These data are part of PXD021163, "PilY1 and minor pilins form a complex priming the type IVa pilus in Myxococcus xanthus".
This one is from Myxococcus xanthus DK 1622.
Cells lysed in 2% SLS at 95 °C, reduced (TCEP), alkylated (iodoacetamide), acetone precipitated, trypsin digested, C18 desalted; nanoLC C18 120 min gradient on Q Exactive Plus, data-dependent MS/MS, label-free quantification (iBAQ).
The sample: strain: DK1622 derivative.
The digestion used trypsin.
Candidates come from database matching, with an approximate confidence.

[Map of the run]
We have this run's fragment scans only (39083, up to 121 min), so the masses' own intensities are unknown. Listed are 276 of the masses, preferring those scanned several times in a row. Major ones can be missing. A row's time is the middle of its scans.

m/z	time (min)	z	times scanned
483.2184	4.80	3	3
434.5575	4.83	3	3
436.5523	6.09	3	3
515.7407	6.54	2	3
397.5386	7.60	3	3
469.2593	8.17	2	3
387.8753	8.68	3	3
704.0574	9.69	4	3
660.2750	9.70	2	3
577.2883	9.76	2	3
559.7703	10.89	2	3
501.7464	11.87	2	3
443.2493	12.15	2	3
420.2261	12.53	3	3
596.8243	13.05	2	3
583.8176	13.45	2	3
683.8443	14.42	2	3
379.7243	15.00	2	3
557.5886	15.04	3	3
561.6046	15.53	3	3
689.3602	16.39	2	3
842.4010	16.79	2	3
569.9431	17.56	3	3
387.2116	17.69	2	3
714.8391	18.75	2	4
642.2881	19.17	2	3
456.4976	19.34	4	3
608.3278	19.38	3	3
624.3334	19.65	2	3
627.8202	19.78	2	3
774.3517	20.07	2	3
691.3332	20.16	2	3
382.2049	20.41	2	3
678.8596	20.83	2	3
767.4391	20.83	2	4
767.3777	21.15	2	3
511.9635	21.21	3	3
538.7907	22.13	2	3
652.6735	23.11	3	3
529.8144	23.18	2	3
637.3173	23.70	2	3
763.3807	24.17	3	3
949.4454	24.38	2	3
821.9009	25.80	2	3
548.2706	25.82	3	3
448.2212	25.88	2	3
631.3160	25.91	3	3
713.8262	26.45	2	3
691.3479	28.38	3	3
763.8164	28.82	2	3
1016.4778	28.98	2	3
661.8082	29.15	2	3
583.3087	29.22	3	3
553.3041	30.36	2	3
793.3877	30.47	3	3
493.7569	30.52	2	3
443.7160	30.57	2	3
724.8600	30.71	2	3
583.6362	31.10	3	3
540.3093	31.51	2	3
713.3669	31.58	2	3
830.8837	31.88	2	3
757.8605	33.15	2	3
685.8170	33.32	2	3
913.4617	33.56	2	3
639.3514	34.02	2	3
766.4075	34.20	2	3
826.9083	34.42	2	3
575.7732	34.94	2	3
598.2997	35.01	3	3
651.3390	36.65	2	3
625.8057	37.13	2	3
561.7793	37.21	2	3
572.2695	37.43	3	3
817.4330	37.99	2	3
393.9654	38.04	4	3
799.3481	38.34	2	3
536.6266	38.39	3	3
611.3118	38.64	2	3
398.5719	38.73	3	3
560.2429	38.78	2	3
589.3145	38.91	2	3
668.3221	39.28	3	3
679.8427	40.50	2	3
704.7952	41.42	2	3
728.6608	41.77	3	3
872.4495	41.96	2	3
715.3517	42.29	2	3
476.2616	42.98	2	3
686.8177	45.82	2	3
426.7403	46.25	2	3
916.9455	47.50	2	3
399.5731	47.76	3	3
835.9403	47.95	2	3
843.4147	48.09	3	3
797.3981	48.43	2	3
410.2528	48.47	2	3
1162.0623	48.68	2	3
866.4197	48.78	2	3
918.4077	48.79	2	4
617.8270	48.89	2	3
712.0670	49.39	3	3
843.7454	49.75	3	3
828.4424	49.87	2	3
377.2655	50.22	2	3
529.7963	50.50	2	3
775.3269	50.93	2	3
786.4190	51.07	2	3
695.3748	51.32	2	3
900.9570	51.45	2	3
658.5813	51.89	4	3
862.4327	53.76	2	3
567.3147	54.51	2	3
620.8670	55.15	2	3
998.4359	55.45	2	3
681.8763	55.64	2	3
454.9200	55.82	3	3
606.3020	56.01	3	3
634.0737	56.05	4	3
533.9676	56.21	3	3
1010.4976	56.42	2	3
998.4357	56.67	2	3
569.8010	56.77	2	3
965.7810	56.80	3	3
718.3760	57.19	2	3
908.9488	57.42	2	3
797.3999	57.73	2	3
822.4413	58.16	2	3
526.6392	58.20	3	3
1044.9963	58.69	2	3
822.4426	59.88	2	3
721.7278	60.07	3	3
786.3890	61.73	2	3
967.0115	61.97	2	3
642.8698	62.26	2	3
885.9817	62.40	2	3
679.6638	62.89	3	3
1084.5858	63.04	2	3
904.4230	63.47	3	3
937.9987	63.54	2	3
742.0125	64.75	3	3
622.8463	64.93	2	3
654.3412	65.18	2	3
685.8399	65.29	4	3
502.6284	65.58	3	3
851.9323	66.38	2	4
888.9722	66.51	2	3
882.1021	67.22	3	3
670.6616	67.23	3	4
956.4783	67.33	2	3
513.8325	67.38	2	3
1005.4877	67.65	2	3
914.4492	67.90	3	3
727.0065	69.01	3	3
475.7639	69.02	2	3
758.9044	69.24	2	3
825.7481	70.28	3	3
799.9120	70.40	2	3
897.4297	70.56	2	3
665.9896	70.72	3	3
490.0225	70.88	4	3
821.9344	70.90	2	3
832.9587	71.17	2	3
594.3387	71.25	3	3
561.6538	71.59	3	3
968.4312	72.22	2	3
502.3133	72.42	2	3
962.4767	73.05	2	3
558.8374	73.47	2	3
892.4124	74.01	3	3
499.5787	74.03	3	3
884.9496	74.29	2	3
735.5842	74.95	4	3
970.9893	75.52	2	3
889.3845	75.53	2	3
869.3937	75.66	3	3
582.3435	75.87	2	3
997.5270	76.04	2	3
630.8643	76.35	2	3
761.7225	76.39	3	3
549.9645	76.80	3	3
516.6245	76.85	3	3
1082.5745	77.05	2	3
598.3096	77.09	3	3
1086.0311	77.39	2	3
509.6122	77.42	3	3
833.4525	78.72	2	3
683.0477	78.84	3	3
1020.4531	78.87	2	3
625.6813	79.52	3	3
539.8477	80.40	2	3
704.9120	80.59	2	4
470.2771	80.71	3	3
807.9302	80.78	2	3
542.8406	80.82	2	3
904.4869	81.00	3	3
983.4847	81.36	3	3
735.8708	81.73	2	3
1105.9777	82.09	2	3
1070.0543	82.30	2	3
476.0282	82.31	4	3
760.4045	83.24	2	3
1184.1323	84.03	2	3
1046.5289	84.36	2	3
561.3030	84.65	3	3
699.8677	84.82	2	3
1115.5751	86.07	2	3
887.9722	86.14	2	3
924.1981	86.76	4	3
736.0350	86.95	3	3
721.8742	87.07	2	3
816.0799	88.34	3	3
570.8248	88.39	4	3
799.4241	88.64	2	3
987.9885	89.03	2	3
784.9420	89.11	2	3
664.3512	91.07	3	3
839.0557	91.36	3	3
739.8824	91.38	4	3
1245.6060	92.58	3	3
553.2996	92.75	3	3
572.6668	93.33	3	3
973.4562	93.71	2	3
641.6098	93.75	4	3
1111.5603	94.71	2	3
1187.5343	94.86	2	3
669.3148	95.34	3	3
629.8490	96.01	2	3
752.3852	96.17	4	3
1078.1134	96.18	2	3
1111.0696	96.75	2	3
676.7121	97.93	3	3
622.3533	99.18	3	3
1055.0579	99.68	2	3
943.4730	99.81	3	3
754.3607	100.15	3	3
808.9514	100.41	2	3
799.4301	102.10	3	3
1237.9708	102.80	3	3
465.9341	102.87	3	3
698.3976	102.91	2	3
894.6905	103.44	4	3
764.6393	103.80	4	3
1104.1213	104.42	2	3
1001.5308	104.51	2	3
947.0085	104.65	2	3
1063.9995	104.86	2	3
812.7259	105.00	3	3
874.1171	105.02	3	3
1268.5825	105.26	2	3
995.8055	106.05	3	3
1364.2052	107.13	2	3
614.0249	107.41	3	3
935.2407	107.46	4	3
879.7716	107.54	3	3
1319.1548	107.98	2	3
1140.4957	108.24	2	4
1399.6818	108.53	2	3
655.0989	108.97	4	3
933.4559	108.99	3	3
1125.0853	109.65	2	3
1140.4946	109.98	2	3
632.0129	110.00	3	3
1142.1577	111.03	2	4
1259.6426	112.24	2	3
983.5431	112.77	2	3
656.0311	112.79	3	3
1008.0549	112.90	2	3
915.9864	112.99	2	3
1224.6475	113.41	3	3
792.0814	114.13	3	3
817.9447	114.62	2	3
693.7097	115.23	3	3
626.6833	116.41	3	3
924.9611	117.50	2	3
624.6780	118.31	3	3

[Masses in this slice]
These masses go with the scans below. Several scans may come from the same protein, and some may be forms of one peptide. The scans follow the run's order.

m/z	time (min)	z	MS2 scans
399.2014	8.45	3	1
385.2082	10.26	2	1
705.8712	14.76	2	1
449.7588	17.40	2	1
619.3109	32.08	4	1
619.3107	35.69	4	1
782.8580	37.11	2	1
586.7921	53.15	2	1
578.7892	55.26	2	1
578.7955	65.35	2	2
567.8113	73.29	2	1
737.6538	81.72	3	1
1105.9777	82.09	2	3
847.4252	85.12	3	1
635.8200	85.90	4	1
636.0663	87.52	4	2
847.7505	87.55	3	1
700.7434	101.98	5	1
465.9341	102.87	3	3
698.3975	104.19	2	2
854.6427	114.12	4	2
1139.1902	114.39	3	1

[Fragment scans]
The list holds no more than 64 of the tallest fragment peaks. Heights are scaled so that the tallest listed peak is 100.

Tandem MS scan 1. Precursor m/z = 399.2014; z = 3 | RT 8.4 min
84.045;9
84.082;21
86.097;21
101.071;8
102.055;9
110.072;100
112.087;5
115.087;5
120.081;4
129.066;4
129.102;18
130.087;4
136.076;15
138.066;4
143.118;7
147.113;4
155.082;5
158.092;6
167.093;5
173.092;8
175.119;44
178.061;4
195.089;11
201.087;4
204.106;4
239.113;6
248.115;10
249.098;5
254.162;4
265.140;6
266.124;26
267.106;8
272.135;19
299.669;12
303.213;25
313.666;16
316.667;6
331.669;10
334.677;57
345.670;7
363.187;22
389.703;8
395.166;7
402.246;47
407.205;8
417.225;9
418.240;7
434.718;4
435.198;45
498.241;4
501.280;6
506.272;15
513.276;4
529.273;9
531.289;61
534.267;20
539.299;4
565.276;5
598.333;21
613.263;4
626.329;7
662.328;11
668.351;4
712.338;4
Fragment assignments: y1 +R at 175.119; y2 +K at 303.213; y3 +D at 418.240; y4 +M[Oxidation] at 565.276; y5 +P at 662.328; y5²⁺ at 331.669; b2 +RD at 272.135; b3 +Y at 435.198; b4 +V at 534.267; y1-NH3 at 158.092; y4-CH4SO at 501.280; y5-CH4SO at 598.333; y5-CH4SO²⁺ at 299.669; a3 at 407.205; a4 at 506.272; imm K-NH3 at 84.082; imm R-NH3 at 112.087; imm Y at 136.076
Interpretation: RDYVPM[Oxidation]DKR
Assignment confidence: almost certain, 99%

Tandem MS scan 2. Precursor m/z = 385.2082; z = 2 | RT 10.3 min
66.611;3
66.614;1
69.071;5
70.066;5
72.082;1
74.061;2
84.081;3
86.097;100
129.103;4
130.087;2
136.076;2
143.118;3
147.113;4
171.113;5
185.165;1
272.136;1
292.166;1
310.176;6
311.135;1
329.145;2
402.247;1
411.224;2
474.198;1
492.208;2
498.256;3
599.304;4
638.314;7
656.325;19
Fragment assignments: y1 +K at 147.113; y2 +Y at 310.176; y3 +T at 411.224; y4 +S at 498.256; y5 +T at 599.304; y6 +G at 656.325; b2 +IG at 171.113; y1-H2O at 129.103; y1-NH3 at 130.087; y2-H2O at 292.166; y6-H2O at 638.314; a2 at 143.118; imm T at 74.061; imm K-NH3 at 84.081; imm L/I at 86.097; imm Y at 136.076
Interpretation: IGTSTYK
Assignment confidence: almost certain, 99%

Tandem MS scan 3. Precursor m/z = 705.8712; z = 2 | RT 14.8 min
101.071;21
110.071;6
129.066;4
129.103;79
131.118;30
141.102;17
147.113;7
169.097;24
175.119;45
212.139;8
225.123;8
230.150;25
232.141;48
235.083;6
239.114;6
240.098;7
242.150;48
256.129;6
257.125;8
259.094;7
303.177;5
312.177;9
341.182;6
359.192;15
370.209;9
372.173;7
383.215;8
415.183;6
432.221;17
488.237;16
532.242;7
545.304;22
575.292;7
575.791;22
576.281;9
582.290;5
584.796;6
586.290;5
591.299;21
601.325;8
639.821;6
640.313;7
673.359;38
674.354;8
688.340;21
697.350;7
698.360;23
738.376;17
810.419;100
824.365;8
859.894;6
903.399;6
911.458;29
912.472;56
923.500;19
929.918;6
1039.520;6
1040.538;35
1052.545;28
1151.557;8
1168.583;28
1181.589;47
Fragment assignments: y1 +R at 175.119; y2 +G at 232.141; y4 +AE at 432.221; y5 +L at 545.304; y6 +Q at 673.359; y7 +H at 810.419; y8 +I at 923.500; y9 +E at 1052.545; y10 +E at 1181.589; y10²⁺ at 591.299; b2 +TK at 230.150; b3 +E at 359.192; b4 +E at 488.237; b5 +I at 601.325; b6 +H at 738.376; y10-H2O²⁺ at 582.290; b2-H2O at 212.139; b3-H2O at 341.182; precursor-NH3²⁺ at 697.350; internal-QL at 242.150; internal-EE at 259.094; imm Q at 101.071; imm H at 110.071
Interpretation: TKEEIHQLAEGR
Assignment confidence: almost certain, 99%

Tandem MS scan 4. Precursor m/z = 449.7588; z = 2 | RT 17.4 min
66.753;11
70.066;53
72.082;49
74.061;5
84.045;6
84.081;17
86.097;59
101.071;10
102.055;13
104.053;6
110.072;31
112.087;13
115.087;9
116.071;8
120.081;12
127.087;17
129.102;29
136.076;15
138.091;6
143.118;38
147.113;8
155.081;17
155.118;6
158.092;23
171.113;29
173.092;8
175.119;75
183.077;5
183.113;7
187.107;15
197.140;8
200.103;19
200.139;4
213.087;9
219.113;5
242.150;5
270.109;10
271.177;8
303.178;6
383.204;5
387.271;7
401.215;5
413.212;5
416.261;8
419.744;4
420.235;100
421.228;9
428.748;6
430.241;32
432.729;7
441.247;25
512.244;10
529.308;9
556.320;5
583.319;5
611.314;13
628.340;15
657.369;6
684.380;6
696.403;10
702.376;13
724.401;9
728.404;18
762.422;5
Fragment assignments: y1 +R at 175.119; y4 +PGT at 430.241; y5 +V at 529.308; y6 +Q at 657.369; y7 +A at 728.404; b2 +AV at 171.113; b3 +A at 242.150; b8 at 724.401; y1-NH3 at 158.092; y4-NH3 at 413.212; a2 at 143.118; a8 at 696.403; precursor-NH3²⁺ at 441.247; imm P at 70.066; imm V at 72.082; imm T at 74.061; imm Q-NH3 at 84.045; imm Q at 101.071; imm R-NH3 at 112.087
Interpretation: AVAQVPGTR
Assignment confidence: almost certain, 99%

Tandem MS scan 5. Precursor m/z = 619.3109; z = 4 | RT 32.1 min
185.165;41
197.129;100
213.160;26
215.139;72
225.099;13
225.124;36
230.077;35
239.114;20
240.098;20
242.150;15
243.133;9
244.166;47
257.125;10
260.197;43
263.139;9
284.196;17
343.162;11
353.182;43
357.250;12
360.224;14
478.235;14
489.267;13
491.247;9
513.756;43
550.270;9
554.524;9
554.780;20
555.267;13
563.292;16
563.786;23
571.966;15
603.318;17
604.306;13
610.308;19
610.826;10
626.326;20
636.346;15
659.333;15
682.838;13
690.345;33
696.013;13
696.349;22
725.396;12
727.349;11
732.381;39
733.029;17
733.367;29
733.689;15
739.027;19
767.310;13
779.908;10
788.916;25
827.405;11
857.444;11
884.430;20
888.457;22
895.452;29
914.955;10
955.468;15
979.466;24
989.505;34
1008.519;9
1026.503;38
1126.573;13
Fragment assignments: y3 +NVK at 360.224; y4 +E at 489.267; y5 +H at 626.326; y6 +V at 725.396; y7 +Y at 888.457; y8 +T at 989.505; y9 +H at 1126.573; y9²⁺ at 563.786; y11²⁺ +TH at 682.838; y13²⁺ +LV at 788.916; y14²⁺ +H at 857.444; y14³⁺ at 571.966; b2 +EL at 243.133; y9-H2O²⁺ at 554.780; y9-NH3²⁺ at 555.267; y13-H2O²⁺ at 779.908; b2-H2O at 225.124; a2 at 215.139; internal-ENV at 343.162
Interpretation: ELEQFNHLVTHHTYVHENVK
Assignment confidence: almost certain, 98%
Another precursor seems to contribute: LVAAGHSPMDLK (2+), giving b2 at 213.160; y2 at 260.197; b3 at 284.196; y5 at 603.318; b7 at 636.346; y6 at 690.345; y7 at 827.405; y8 at 884.430; y9 at 955.468; b10 at 979.466; y10 at 1026.503

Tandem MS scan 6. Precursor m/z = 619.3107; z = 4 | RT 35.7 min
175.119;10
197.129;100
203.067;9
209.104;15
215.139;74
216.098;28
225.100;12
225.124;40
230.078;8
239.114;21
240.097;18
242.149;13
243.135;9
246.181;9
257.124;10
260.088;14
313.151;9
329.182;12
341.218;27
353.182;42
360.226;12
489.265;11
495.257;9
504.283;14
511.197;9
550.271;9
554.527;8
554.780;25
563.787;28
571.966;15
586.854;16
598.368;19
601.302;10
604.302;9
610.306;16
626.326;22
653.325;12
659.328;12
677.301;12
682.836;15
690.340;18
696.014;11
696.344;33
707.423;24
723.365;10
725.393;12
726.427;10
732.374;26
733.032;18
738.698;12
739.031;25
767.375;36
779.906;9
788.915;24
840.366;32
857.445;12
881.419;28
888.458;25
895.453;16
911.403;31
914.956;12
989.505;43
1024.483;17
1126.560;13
The same precursor as scan 5, but 4 min later. Shared peaks include that scan's y7, y8, y9, y9²⁺, y11²⁺, y13²⁺, y14²⁺ and y14³⁺.
Fragment assignments: y2 +VK at 246.181; y3 +N at 360.226; y4 +E at 489.265; y5 +H at 626.326; y6 +V at 725.393; y7 +Y at 888.458; y8 +T at 989.505; y8²⁺ at 495.257; y9 +H at 1126.560; y9²⁺ at 563.787; y11²⁺ +TH at 682.836; y12²⁺ +V at 732.374; y13²⁺ +L at 788.915; y14²⁺ +H at 857.445; y14³⁺ at 571.966; b2 +EL at 243.135; y9-H2O²⁺ at 554.780; y12-H2O²⁺ at 723.365; y13-H2O²⁺ at 779.906; b2-H2O at 225.124; a2 at 215.139
Interpretation: ELEQFNHLVTHHTYVHENVK
Assignment confidence: almost certain, 98%

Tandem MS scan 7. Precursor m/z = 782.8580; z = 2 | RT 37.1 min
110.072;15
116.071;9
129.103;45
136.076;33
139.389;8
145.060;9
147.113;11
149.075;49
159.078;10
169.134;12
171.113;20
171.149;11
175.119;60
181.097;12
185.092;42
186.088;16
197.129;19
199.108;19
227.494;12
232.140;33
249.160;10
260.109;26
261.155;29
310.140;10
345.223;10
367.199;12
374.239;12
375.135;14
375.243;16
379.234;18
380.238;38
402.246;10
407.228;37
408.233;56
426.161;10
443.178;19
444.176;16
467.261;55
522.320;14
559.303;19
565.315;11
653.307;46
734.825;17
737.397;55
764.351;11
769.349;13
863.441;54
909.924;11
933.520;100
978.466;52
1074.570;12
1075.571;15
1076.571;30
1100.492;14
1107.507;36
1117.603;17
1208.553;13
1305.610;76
Fragment assignments: y1 +R at 175.119; y2 +G at 232.140; y3 +I at 345.223; y8 at 863.441; y9 +N[Deamidated] at 978.466; y10 +E at 1107.507; y11 +T at 1208.553; y12 +P at 1305.610; y12²⁺ at 653.307; b2 +MQ at 260.109; internal-PTEN[Deamidated] at 443.178
Interpretation: MQPTEN[Deamidated]GEQGFIGR
Assignment confidence: almost certain, 99%

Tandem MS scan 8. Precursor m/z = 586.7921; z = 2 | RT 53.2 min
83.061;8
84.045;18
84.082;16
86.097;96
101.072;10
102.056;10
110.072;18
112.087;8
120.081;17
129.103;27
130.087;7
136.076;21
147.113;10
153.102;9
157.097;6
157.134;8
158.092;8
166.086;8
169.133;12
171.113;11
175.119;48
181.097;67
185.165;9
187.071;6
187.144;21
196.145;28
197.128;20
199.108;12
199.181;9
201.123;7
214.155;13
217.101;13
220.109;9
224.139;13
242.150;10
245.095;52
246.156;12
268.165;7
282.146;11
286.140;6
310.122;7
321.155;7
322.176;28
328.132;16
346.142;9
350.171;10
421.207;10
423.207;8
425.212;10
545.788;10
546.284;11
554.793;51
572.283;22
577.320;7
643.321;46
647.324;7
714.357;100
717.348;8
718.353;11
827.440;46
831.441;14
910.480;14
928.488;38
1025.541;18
Fragment assignments: y1 +R at 175.119; y3 +SY at 425.212; y4 +F at 572.283; y5 +A at 643.321; y6 +A at 714.357; y7 +I at 827.440; y8 +T at 928.488; y9 +P at 1025.541; b2 +M[Oxidation]P at 245.095; b3 +T at 346.142; y1-NH3 at 158.092; y2-NH3 at 321.155; y8-H2O at 910.480; b2-CH4SO at 181.097; b3-CH4SO at 282.146; b3-H2O at 328.132; a2 at 217.101; precursor-CH4SO²⁺ at 554.793; internal-PT-CO at 171.113; internal-PT at 199.108; imm L/I at 86.097; imm R-NH3 at 112.087; imm F at 120.081; imm Y at 136.076
Interpretation: M[Oxidation]PTIAAFSYR
Assignment confidence: almost certain, 99%

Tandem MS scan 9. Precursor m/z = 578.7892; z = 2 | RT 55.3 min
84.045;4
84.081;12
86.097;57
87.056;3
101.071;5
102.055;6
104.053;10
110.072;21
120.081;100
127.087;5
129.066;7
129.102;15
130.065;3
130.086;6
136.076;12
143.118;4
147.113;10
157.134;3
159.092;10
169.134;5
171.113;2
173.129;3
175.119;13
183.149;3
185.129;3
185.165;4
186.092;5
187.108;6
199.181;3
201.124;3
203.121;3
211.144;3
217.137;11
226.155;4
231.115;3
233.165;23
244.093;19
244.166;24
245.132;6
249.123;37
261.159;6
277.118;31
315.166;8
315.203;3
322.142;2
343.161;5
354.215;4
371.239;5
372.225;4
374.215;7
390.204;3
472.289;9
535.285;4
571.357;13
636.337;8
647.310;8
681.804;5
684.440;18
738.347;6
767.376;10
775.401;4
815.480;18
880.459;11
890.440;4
Fragment assignments: y1 +K at 147.113; y2 +P at 244.166; y3 +A at 315.203; y4 +G at 372.225; y5 +Y at 535.285; y6 +T at 636.337; y7 +M at 767.376; y8 +I at 880.459; b2 +FE at 277.118; b3 +I at 390.204; y1-H2O at 129.102; y1-NH3 at 130.086; y2-H2O at 226.155; y4-H2O at 354.215; a2 at 249.123; internal-IM-CO at 217.137; internal-IM at 245.132; internal-TYG at 322.142; imm E-H2O at 84.045; imm K-NH3 at 84.081; imm L/I at 86.097; imm E at 102.055; imm M at 104.053; imm F at 120.081; imm Y at 136.076
Interpretation: FEIMTYGAPK
Assignment confidence: almost certain, 99%
Another precursor seems to contribute: GADVMLVTPVR (2+), giving b2 at 129.066; y1 at 175.119; b3 at 244.093; b4 at 343.161; y3 at 371.239; y4 at 472.289; y5 at 571.357; y6 at 684.440; y7 at 815.480

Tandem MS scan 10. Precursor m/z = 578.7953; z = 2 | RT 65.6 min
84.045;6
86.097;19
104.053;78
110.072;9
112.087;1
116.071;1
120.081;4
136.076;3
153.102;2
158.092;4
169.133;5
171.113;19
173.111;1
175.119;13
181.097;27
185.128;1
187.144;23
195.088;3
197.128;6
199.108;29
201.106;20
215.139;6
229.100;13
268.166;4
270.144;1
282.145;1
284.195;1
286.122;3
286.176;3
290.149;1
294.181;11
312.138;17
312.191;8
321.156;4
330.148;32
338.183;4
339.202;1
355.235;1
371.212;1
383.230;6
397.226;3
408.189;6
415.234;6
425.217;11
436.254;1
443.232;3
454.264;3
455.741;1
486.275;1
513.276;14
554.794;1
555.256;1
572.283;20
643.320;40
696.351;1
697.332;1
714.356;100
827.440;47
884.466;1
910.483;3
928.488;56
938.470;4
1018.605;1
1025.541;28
Compared with scan 8, this peptide measures about 15.99 Da lighter. The peaks in common include that scan's y1, y3, y4, y5, y6, y7, y8 and y9. Shifted by that mass: that scan's b2 to 229.100, b3 to 330.148.
Fragment assignments: y1 +R at 175.119; y2 +Y at 338.183; y3 +S at 425.217; y4 +F at 572.283; y5 +A at 643.320; y6 +A at 714.356; y7 +I at 827.440; y8 +T at 928.488; y9 +P at 1025.541; y9²⁺ at 513.276; b2 +MP at 229.100; b3 +T at 330.148; b4 +I at 443.232; y1-NH3 at 158.092; y2-NH3 at 321.156; y3-NH3 at 408.189; y4-NH3 at 555.256; y6-H2O at 696.351; y6-NH3 at 697.332; y8-H2O at 910.483; y8-H2O²⁺ at 455.741; b3-H2O at 312.138; a2 at 201.106; a4 at 415.234; internal-PT-CO at 171.113; internal-PT-H2O at 181.097; internal-IA at 185.128; internal-TI-CO at 187.144; internal-TI-H2O at 197.128; internal-PT at 199.108; internal-TI at 215.139; internal-TIA-H2O at 268.166; internal-TIA at 286.176; internal-AAF at 290.149; internal-PTI-H2O at 294.181; internal-PTI at 312.191; internal-PTIA at 383.230; internal-PTIAA at 454.264; imm L/I at 86.097; imm M at 104.053; imm R-NH3 at 112.087; imm F at 120.081; imm Y at 136.076
Interpretation: MPTIAAFSYR
Assignment confidence: almost certain, 99%

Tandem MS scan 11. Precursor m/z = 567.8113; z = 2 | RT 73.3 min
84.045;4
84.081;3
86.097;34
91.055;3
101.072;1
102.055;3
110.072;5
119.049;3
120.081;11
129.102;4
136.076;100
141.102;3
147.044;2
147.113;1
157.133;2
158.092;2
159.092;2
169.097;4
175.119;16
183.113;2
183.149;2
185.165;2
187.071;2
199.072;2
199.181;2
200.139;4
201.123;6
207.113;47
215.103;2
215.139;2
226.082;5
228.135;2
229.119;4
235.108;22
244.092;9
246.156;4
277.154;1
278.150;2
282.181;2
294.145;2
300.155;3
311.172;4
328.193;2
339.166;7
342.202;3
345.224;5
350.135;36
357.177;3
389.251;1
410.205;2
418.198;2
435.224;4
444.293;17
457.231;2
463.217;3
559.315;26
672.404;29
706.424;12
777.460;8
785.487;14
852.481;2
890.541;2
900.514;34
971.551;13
Fragment assignments: y1 +R at 175.119; y2 +A at 246.156; y3 +V at 345.224; y4 +V at 444.293; y5 +D at 559.315; y6 +L at 672.404; y7 +L at 785.487; y8 +D at 900.514; y9 +A at 971.551; b2 +YA at 235.108; b3 +D at 350.135; b4 +L at 463.217; y1-NH3 at 158.092; a2 at 207.113; a4 at 435.224; internal-AD at 187.071; internal-DL-CO at 201.123; internal-DV at 215.103; internal-DL at 229.119; internal-ADL at 300.155; internal-DLL at 342.202; internal-DLLD at 457.231; imm L/I at 86.097; imm Y at 136.076
Interpretation: YADLLDVVAR
Assignment confidence: almost certain, 99%

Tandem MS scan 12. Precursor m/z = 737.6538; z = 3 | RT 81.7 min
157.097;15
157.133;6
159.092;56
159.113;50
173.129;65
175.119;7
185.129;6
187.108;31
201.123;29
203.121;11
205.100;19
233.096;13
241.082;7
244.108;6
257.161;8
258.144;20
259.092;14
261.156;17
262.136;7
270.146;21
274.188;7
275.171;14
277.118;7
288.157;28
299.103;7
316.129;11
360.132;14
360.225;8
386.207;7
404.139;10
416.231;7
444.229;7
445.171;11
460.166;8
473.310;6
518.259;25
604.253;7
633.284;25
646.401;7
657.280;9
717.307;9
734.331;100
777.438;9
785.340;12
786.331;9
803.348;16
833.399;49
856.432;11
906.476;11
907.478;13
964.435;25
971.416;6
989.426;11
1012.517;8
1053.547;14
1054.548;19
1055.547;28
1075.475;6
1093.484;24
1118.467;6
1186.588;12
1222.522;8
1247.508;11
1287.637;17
Fragment assignments: y2 +QK at 275.171; y4 +NE at 518.259; y5 +D at 633.284; y6 +T at 734.331; y7 +V at 833.399; y8 +M at 964.435; y9 +E at 1093.484; y10 +E at 1222.522; b2 +TV at 201.123; b3 +G at 258.144; b4 +W at 444.229; b5 +C[Carbamidomethyl] at 604.253; b7 +AQ at 803.348; b8 +W at 989.426; b9 +E at 1118.467; b10 +E at 1247.508; y2-H2O at 257.161; y3-H2O at 386.207; y6-NH3 at 717.307; y9-H2O at 1075.475; b6-H2O at 657.280; b7-H2O at 785.340; b7-NH3 at 786.331; b8-H2O at 971.416; a2 at 173.129; a4 at 416.231; internal-VG at 157.097; internal-EE-H2O at 241.082; internal-GW at 244.108; internal-EE at 259.092; internal-WE at 316.129; internal-C[Carbamidomethyl]AQ at 360.132; internal-GWC[Carbamidomethyl] at 404.139; internal-WEE at 445.171; internal-TDNE at 460.166; imm W at 159.092
Interpretation: TVGWC[Carbamidomethyl]AQWEEMVTDNEQK
Assignment confidence: almost certain, 99%

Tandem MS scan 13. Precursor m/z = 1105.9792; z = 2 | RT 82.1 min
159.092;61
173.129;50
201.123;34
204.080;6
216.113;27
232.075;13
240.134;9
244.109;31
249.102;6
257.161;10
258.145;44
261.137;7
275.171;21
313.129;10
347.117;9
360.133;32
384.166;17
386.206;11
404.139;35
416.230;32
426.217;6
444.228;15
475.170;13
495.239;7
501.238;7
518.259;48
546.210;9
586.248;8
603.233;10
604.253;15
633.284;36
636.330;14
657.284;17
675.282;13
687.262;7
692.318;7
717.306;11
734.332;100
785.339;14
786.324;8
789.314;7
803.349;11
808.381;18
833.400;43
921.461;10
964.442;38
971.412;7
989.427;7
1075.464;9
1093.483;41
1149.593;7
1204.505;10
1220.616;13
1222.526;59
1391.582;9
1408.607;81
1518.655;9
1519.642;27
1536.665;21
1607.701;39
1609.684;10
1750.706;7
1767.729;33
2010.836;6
Same neutral mass as scan 12, at another charge and at about the same time. Shared peaks include scan 12's y2, y4, y5, y6, y7, y8, y9 and y10.
Fragment assignments: y2 +QK at 275.171; y4 +NE at 518.259; y5 +D at 633.284; y6 +T at 734.332; y7 +V at 833.400; y8 +M at 964.442; y9 +E at 1093.483; y10 +E at 1222.526; y11 +W at 1408.607; y12 +Q at 1536.665; y13 +A at 1607.701; y14 +C[Carbamidomethyl] at 1767.729; y16 +GW at 2010.836; b2 +TV at 201.123; b3 +G at 258.145; b4 +W at 444.228; b5 +C[Carbamidomethyl] at 604.253; b7 +AQ at 803.349; b8 +W at 989.427; y2-H2O at 257.161; y3-H2O at 386.206; y6-NH3 at 717.306; y9-H2O at 1075.464; y10-H2O at 1204.505; y11-NH3 at 1391.582; y12-H2O at 1518.655; y12-NH3 at 1519.642; y14-NH3 at 1750.706; b3-H2O at 240.134; b4-H2O at 426.217; b5-H2O at 586.248; b6-H2O at 657.284; b7-H2O at 785.339; b7-NH3 at 786.324; b8-H2O at 971.412; a2 at 173.129; a4 at 416.230; internal-C[Carbamidomethyl]A-CO at 204.080; internal-GW-CO at 216.113; internal-C[Carbamidomethyl]A at 232.075; internal-GW at 244.109; internal-WC[Carbamidomethyl] at 347.117; internal-C[Carbamidomethyl]AQ at 360.133; internal-GWC[Carbamidomethyl] at 404.139; internal-WC[Carbamidomethyl]AQ at 546.210; imm W at 159.092
Interpretation: TVGWC[Carbamidomethyl]AQWEEMVTDNEQK
Assignment confidence: almost certain, 99%

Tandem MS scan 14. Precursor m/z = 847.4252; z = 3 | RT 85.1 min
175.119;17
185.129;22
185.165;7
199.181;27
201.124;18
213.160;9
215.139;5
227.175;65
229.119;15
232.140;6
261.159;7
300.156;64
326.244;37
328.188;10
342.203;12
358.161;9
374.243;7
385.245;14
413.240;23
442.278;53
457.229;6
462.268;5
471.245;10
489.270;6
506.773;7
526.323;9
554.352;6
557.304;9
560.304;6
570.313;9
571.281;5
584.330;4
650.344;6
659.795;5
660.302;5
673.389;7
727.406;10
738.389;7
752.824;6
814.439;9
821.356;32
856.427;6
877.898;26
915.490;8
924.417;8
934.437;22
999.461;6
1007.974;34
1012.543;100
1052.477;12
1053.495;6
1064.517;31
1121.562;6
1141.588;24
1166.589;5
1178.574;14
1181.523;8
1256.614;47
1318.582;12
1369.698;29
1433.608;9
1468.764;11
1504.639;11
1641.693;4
Fragment assignments: y1 +R at 175.119; y4 +TSV at 462.268; y6 +ST at 650.344; y8 +NC[Carbamidomethyl] at 924.417; y9 +Q at 1052.477; y10 +E at 1181.523; y11 +H at 1318.582; y11²⁺ at 659.795; y12 +D at 1433.608; y13 +A at 1504.639; y13²⁺ at 752.824; y14 +H at 1641.693; y14²⁺ at 821.356; y15²⁺ +L at 877.898; y16²⁺ +I at 934.437; y17²⁺ +F at 1007.974; y18²⁺ +L at 1064.517; y20²⁺ +DI at 1178.574; b2 +AL at 185.129; b3 +D at 300.156; b4 +I at 413.240; b5 +L at 526.323; b6 +F at 673.389; y17-NH3²⁺ at 999.461; a4 at 385.245; internal-LDI at 342.203; internal-ILF at 374.243; internal-DILF at 489.270; y11²⁺+i at 660.302
Interpretation: ALDILFILHADHEQNC[Carbamidomethyl]STTSVR
Assignment confidence: almost certain, 99%
Another precursor seems to contribute: LLVLDEPTSGLDPLGR (2+), giving b2 at 227.175; y2 at 232.140; b3 at 326.244; y4 at 442.278; b5 at 554.352; y5 at 557.304; y7 at 727.406; y8 at 814.439; y9 at 915.490; y10 at 1012.543; y11 at 1141.588; y12 at 1256.614; y13 at 1369.698; y14 at 1468.764

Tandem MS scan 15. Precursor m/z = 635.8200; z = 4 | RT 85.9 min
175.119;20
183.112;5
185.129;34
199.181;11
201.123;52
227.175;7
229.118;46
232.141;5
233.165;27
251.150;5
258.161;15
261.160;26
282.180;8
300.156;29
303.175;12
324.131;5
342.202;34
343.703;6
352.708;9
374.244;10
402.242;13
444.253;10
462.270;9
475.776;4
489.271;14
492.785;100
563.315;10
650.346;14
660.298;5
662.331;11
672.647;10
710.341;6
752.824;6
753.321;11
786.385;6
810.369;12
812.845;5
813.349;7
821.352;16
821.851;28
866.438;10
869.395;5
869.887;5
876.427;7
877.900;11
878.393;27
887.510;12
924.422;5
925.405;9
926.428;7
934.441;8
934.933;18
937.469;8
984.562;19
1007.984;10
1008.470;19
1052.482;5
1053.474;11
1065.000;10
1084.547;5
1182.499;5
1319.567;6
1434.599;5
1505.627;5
Same neutral mass as scan 14, in a different charge state. The peaks in common include scan 14's y6, y8, y9, y13²⁺, y14²⁺, y15²⁺, y16²⁺ and y17²⁺.
Fragment assignments: y1 +R at 175.119; y4 +TSV at 462.270; y5 +T at 563.315; y6 +S at 650.346; y7 +C[Carbamidomethyl] at 810.369; y8 +N at 924.422; y9 +Q at 1052.482; y13²⁺ at 752.824; y14²⁺ +H at 821.352; y15²⁺ +L at 877.900; y16²⁺ +I at 934.441; y17²⁺ +F at 1007.984; b2 +AL at 185.129; b3 +D at 300.156; y4-H2O at 444.253; y14-NH3²⁺ at 812.845; y15-NH3²⁺ at 869.395; internal-HAD at 324.131; internal-LDI at 342.202; internal-ILF at 374.244; internal-DILF at 489.271; y13²⁺+i at 753.321; y14-NH3²⁺+i at 813.349; y14²⁺+i at 821.851
Interpretation: ALDILFILHADHEQNC[Carbamidomethyl]STTSVR
Assignment confidence: almost certain, 99%

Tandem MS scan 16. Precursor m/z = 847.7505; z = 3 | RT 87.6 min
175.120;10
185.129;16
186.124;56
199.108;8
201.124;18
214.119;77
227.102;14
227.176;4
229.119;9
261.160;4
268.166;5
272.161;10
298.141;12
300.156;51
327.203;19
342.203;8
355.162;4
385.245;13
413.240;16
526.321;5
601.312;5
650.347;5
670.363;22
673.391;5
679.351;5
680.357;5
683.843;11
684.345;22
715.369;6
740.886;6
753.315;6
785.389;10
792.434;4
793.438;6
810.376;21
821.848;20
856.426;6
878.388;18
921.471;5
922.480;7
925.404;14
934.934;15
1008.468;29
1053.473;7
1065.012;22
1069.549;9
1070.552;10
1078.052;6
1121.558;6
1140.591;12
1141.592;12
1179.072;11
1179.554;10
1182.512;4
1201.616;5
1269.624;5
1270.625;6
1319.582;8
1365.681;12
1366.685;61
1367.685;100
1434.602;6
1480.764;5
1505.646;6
Relative to scan 14, this peptide measures about 0.98 Da heavier. The peaks in common include scan 14's b2, b3, b4, b5, b6, y1 and y6. Shifted by that mass: scan 14's y8 to 925.404, y9 to 1053.473, y10 to 1182.512, y11 to 1319.582, y12 to 1434.602.
Fragment assignments: y1 +R at 175.120; y6 at 650.347; y7 +C[Carbamidomethyl] at 810.376; y8 +N[Deamidated] at 925.404; y9 +Q at 1053.473; y10 +E at 1182.512; y11 +H at 1319.582; y12 +D at 1434.602; y13 +A at 1505.646; y13²⁺ at 753.315; y14²⁺ +H at 821.848; y15²⁺ +L at 878.388; y16²⁺ +I at 934.934; y17²⁺ +F at 1008.468; y18²⁺ +L at 1065.012; y19²⁺ +I at 1121.558; y20²⁺ +D at 1179.072; b2 +AL at 185.129; b3 +D at 300.156; b4 +I at 413.240; b5 +L at 526.321; b6 +F at 673.391; a3 at 272.161; a4 at 385.245; internal-LDI at 342.203
Interpretation: ALDILFILHADHEQN[Deamidated]C[Carbamidomethyl]STTSVR
Assignment confidence: almost certain, 99%

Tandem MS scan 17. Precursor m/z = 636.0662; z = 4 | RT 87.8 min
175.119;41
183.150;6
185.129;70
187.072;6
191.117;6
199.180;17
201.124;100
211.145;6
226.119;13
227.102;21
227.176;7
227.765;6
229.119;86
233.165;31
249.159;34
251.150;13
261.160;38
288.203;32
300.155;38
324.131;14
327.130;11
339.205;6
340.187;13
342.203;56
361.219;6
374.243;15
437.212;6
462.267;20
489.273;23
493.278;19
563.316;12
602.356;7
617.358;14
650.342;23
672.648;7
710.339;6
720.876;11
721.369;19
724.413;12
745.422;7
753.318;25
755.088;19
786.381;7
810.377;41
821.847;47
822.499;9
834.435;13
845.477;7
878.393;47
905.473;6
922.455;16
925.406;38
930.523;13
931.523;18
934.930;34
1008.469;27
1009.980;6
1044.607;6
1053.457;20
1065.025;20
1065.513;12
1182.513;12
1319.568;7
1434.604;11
The same neutral mass as scan 16, at another charge and at about the same time. Shared peaks include that scan's y10, y11, y12, y13²⁺, y14²⁺, y15²⁺, y16²⁺ and y17²⁺.
Fragment assignments: y1 +R at 175.119; y3 +SV at 361.219; y4 +T at 462.267; y5 +T at 563.316; y6 +S at 650.342; y7 +C[Carbamidomethyl] at 810.377; y8 +N[Deamidated] at 925.406; y9 +Q at 1053.457; y10 +E at 1182.513; y11 +H at 1319.568; y12 +D at 1434.604; y13²⁺ +A at 753.318; y14²⁺ +H at 821.847; y15²⁺ +L at 878.393; y16²⁺ +I at 934.930; y17²⁺ +F at 1008.469; y17³⁺ at 672.648; y18³⁺ +L at 710.339; y20³⁺ +DI at 786.381; b2 +AL at 185.129; b3 +D at 300.155; internal-AD at 187.072; internal-IL-CO at 199.180; internal-LD-CO at 201.124; internal-IL at 227.176; internal-LD at 229.119; internal-LF-CO at 233.165; internal-LH at 251.150; internal-LF at 261.160; internal-HAD at 324.131; internal-LDI at 342.203; internal-ILF at 374.243; internal-LHAD at 437.212; internal-DILF at 489.273
Interpretation: ALDILFILHADHEQN[Deamidated]C[Carbamidomethyl]STTSVR
Assignment confidence: almost certain, 99%

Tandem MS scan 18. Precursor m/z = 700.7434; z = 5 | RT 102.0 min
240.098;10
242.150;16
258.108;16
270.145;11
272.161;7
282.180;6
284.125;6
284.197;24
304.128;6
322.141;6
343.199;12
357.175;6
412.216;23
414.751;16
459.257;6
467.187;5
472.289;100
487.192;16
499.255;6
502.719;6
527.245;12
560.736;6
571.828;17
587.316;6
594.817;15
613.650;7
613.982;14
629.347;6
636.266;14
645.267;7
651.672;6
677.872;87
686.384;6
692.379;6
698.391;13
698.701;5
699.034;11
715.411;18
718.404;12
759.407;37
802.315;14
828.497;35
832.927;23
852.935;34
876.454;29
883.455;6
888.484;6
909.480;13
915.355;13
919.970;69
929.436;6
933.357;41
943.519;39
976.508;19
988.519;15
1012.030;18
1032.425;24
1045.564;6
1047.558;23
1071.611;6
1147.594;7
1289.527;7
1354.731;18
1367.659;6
Fragment assignments: y4 at 472.289; y5 +D at 587.316; y6 +K at 715.411; y7 +I at 828.497; y7²⁺ at 414.751; y8 +N[Deamidated] at 943.519; y9 +K at 1071.611; y10²⁺ +A at 571.828; y11²⁺ +D at 629.347; y12 +P at 1354.731; y12²⁺ at 677.872; y13²⁺ +Y at 759.407; y14²⁺ +F at 832.927; y15²⁺ +S at 876.454; y16²⁺ +S at 919.970; y16³⁺ at 613.650; y17²⁺ +L at 976.508; y18²⁺ +A at 1012.030; y19²⁺ +A at 1047.558; y19³⁺ at 698.701; y21²⁺ +TV at 1147.594; b4 at 487.192; b7 +PMS at 802.315; b8 +M at 933.357; b8²⁺ at 467.187; b9 +V at 1032.425; y6-NH3 at 698.391; b8-H2O at 915.355; b12-H2O at 1289.527; b12-H2O²⁺ at 645.267; a3 at 322.141; internal-VAA at 242.150; internal-TVA at 272.161; internal-PDA at 284.125; internal-TVAA at 343.199; internal-PDAK at 412.216; internal-PDAKN[Deamidated] at 527.245; y16³⁺+i at 613.982; y19³⁺+i at 699.034
Interpretation: YDAHPMSMVSSTVAALSSFYPDAKN[Deamidated]IKDPLSR
Assignment confidence: almost certain, 99%

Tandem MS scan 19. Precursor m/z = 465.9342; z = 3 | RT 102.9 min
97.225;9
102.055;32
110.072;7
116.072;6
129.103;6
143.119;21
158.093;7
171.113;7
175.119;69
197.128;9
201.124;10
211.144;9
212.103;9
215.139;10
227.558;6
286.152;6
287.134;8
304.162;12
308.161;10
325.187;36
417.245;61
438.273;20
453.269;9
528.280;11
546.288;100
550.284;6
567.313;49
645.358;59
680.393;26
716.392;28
Fragment assignments: y1 +R at 175.119; y2 +E at 304.162; y3 +L at 417.245; y4 +E at 546.288; y5 +V at 645.358; y6 +A at 716.392; b2 +NP at 212.103; b3 +L at 325.187; b4 +L at 438.273; b5 +E at 567.313; b6 +I at 680.393; y1-NH3 at 158.093; y2-H2O at 286.152; y2-NH3 at 287.134; y4-H2O at 528.280; b3-NH3 at 308.161; b5-NH3 at 550.284; internal-AV-CO at 143.119; internal-AV at 171.113; internal-PL at 211.144; internal-PLLE at 453.269; imm E at 102.055
Interpretation: NPLLEIAVELER
Assignment confidence: almost certain, 99%

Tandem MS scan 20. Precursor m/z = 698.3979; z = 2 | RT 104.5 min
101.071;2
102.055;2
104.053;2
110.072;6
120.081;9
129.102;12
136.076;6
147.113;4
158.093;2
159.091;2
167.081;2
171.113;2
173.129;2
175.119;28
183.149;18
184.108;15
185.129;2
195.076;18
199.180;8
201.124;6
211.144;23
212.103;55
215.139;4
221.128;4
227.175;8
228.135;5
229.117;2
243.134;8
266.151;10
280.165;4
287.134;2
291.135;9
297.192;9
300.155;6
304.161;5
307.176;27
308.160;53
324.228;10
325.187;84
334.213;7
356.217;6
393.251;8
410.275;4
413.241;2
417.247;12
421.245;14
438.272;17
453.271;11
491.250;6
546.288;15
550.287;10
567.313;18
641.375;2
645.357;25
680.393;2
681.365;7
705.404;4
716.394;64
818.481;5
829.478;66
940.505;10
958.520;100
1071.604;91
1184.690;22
Same neutral mass as scan 19, at another charge, but 2 min later. Recurring here: that scan's b5, b6, y1, y2, y3, y4, y5 and y6.
Fragment assignments: y1 +R at 175.119; y2 +E at 304.161; y3 +L at 417.247; y4 +E at 546.288; y5 +V at 645.357; y6 +A at 716.394; y7 +I at 829.478; y8 +E at 958.520; y9 +L at 1071.604; y10 +L at 1184.690; y11²⁺ +P at 641.375; b2 +NP at 212.103; b3 +L at 325.187; b4 +L at 438.272; b5 +E at 567.313; b6 +I at 680.393; y1-NH3 at 158.093; y2-NH3 at 287.134; y8-H2O at 940.505; b2-NH3 at 195.076; b3-H2O at 307.176; b3-NH3 at 308.160; b4-NH3 at 421.245; b5-NH3 at 550.287; a2 at 184.108; a3 at 297.192; a4 at 410.275; internal-AV at 171.113; internal-PL-CO at 183.149; internal-IA at 185.129; internal-LL-CO at 199.180; internal-VE-CO at 201.124; internal-PL at 211.144; internal-LE-CO at 215.139; internal-LL at 227.175; internal-VE at 229.117; internal-LE at 243.134; internal-AVE at 300.155; internal-PLL at 324.228; internal-LLE at 356.217; internal-EIAV at 413.241; internal-PLLE at 453.271; imm E at 102.055
Interpretation: NPLLEIAVELER
Assignment confidence: almost certain, 99%

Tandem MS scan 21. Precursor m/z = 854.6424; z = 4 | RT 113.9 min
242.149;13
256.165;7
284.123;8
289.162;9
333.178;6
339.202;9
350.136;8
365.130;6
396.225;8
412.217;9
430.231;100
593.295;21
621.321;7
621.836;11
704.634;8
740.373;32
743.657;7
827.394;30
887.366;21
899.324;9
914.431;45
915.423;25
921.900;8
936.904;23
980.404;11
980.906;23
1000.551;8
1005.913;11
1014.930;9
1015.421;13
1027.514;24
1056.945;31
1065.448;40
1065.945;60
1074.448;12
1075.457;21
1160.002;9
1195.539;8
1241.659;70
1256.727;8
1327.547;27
Fragment assignments: y3 +DAK at 333.178; y4 +P at 430.231; y5 +Y at 593.295; y6 +F at 740.373; y7 +S at 827.394; y8 +S at 914.431; y9 +L at 1027.514; b11 at 1327.547; b15²⁺ at 887.366; b16²⁺ +V at 936.904; b17²⁺ +S at 980.404; b19²⁺ +ST at 1074.448; y4-H2O at 412.217; b18-H2O²⁺ at 1014.930; b18-NH3²⁺ at 1015.421; b19-H2O²⁺ at 1065.448; b19-NH3²⁺ at 1065.945; internal-VAA at 242.149; internal-AAL at 256.165; internal-PDA at 284.123; internal-YDA at 350.136; b17²⁺+i at 980.906
Interpretation: SFMDGFRYDAHPMSMVSSTVAALSSFYPDAK
Assignment confidence: highly likely, 90%

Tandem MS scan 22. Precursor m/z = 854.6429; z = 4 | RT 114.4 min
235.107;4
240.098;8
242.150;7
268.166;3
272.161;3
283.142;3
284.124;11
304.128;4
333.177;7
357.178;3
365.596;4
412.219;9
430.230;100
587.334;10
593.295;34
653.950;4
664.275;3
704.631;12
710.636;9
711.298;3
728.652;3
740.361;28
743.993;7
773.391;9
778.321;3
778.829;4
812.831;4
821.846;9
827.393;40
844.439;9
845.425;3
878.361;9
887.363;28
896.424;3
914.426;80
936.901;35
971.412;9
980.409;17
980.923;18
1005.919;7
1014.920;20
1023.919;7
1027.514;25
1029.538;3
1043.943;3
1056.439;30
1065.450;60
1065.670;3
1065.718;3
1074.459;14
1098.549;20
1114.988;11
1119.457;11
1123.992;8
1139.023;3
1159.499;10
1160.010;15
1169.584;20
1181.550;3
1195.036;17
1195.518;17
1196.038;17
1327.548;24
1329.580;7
The same precursor as scan 21. Recurring here: that scan's b19²⁺, y3, y4, y5, y6, y7, y8 and y9.
Fragment assignments: y3 +DAK at 333.177; y4 +P at 430.230; y5 +Y at 593.295; y6 +F at 740.361; y7 +S at 827.393; y8 +S at 914.426; y9 +L at 1027.514; y10 +A at 1098.549; y11 +A at 1169.584; b2 +SF at 235.107; b9 at 1119.457; b11 +AH at 1327.548; b11²⁺ at 664.275; b13²⁺ +PM at 778.321; b14²⁺ +S at 821.846; b15²⁺ +M at 887.363; b16²⁺ +V at 936.901; b17²⁺ +S at 980.409; b17³⁺ at 653.950; b18²⁺ +S at 1023.919; b19²⁺ +T at 1074.459; b20²⁺ +V at 1123.992; b21²⁺ +A at 1159.499; b22²⁺ +A at 1195.036; y4-H2O at 412.219; y8-H2O at 896.424; b14-H2O²⁺ at 812.831; b15-H2O²⁺ at 878.361; b17-H2O²⁺ at 971.412; b18-H2O²⁺ at 1014.920; b19-H2O²⁺ at 1065.450; b20-H2O²⁺ at 1114.988; b25-H2O²⁺ at 1329.580; internal-VAA at 242.150; internal-TVA at 272.161; internal-PDA at 284.124; b13²⁺+i at 778.829; b21²⁺+i at 1160.010
Interpretation: SFMDGFRYDAHPMSMVSSTVAALSSFYPDAK
Assignment confidence: almost certain, 99%

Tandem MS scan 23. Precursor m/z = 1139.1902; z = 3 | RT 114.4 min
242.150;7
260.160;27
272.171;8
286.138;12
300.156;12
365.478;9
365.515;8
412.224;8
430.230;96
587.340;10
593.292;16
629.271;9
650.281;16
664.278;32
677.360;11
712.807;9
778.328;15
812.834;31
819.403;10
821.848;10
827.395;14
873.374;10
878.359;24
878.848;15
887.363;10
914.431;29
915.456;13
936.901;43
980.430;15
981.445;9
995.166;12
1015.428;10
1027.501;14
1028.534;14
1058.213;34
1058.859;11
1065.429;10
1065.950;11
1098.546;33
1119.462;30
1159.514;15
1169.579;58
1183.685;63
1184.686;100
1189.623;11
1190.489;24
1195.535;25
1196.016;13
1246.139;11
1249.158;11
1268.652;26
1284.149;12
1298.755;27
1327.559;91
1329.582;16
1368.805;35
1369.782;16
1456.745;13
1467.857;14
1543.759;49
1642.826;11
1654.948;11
The same neutral mass as scan 22, at another charge and at about the same time. The peaks in common include that scan's b21²⁺, y4, y5, y7, y8, y9, y10 and y11.
Fragment assignments: y4 at 430.230; y5 +Y at 593.292; y7 +SF at 827.395; y8 +S at 914.431; y9 +L at 1027.501; y10 +A at 1098.546; y11 +A at 1169.579; y12 +V at 1268.652; y14 +ST at 1456.745; y15 +S at 1543.759; y16 +V at 1642.826; b9 at 1119.462; b10 +A at 1190.489; b11 +H at 1327.559; b11²⁺ at 664.278; b12²⁺ +P at 712.807; b13²⁺ +M at 778.328; b14²⁺ +S at 821.848; b15²⁺ +M at 887.363; b16²⁺ +V at 936.901; b17²⁺ +S at 980.430; b21²⁺ at 1159.514; y4-H2O at 412.224; b14-H2O²⁺ at 812.834; b15-H2O²⁺ at 878.359; b15-NH3²⁺ at 878.848; b18-NH3²⁺ at 1015.428; b19-H2O²⁺ at 1065.429; b19-NH3²⁺ at 1065.950; b25-H2O²⁺ at 1329.582; internal-VAA at 242.150
Interpretation: SFMDGFRYDAHPMSMVSSTVAALSSFYPDAK
Assignment confidence: almost certain, 99%

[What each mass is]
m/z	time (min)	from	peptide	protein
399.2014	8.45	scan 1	RDYVPM[Oxidation]DKR	gltA
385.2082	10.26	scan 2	IGTSTYK	gltA
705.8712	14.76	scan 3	TKEEIHQLAEGR	sppA
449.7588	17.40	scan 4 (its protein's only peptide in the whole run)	AVAQVPGTR	Cation efflux system protein CusA (Q1DDM4) (rests on one peptide)
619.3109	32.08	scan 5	ELEQFNHLVTHHTYVHENVK	gltA (or a close relative)
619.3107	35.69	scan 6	ELEQFNHLVTHHTYVHENVK	gltA (or a close relative)
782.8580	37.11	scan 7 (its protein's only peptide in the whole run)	MQPTEN[Deamidated]GEQGFIGR	Cation efflux system protein CusA (Q1DDM4) (rests on one peptide)
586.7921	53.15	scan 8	M[Oxidation]PTIAAFSYR	gltA
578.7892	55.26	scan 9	FEIMTYGAPK	sppA
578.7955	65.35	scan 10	MPTIAAFSYR	gltA
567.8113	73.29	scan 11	YADLLDVVAR	sppA
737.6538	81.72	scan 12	TVGWC[Carbamidomethyl]AQWEEMVTDNEQK	gltA
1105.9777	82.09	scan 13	TVGWC[Carbamidomethyl]AQWEEMVTDNEQK	gltA
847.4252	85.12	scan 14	ALDILFILHADHEQNC[Carbamidomethyl]STTSVR	gltA
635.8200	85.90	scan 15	ALDILFILHADHEQNC[Carbamidomethyl]STTSVR	gltA
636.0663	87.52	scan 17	ALDILFILHADHEQN[Deamidated]C[Carbamidomethyl]STTSVR	gltA
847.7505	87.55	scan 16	ALDILFILHADHEQN[Deamidated]C[Carbamidomethyl]STTSVR	gltA
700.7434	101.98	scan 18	YDAHPMSMVSSTVAALSSFYPDAKN[Deamidated]IKDPLSR	gltA
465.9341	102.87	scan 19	NPLLEIAVELER	gltA
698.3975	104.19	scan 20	NPLLEIAVELER	gltA
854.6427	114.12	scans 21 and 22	SFMDGFRYDAHPMSMVSSTVAALSSFYPDAK	gltA
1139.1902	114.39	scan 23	SFMDGFRYDAHPMSMVSSTVAALSSFYPDAK	gltA

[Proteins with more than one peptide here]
- Scans 1, 2, 5, 6, 8, 10, 12, 13, 14, 15, 16, 17, 18, 19, 20, 21, 22 and 23: 9 peptides of Citrate synthase (gltA, Q1D6L0). These scans cover residues 103-161, 172-181, 208-214, 222-243, 336-347, 391-408 and 422-430 of its 433 residues. 1 of the peptides could also come from a close relative.
- Scans 3, 9 and 11: 3 peptides of Signal peptide peptidase SppA (sppA, Q1D5T3). These scans cover residues 223-232, 486-497 and 535-544 of its 605 residues.
- Scans 4 and 7: 2 peptides of Cation efflux system protein CusA (MXAN_0988, Q1DDM4). These scans cover residues 1-14 and 708-716 of its 1066 residues.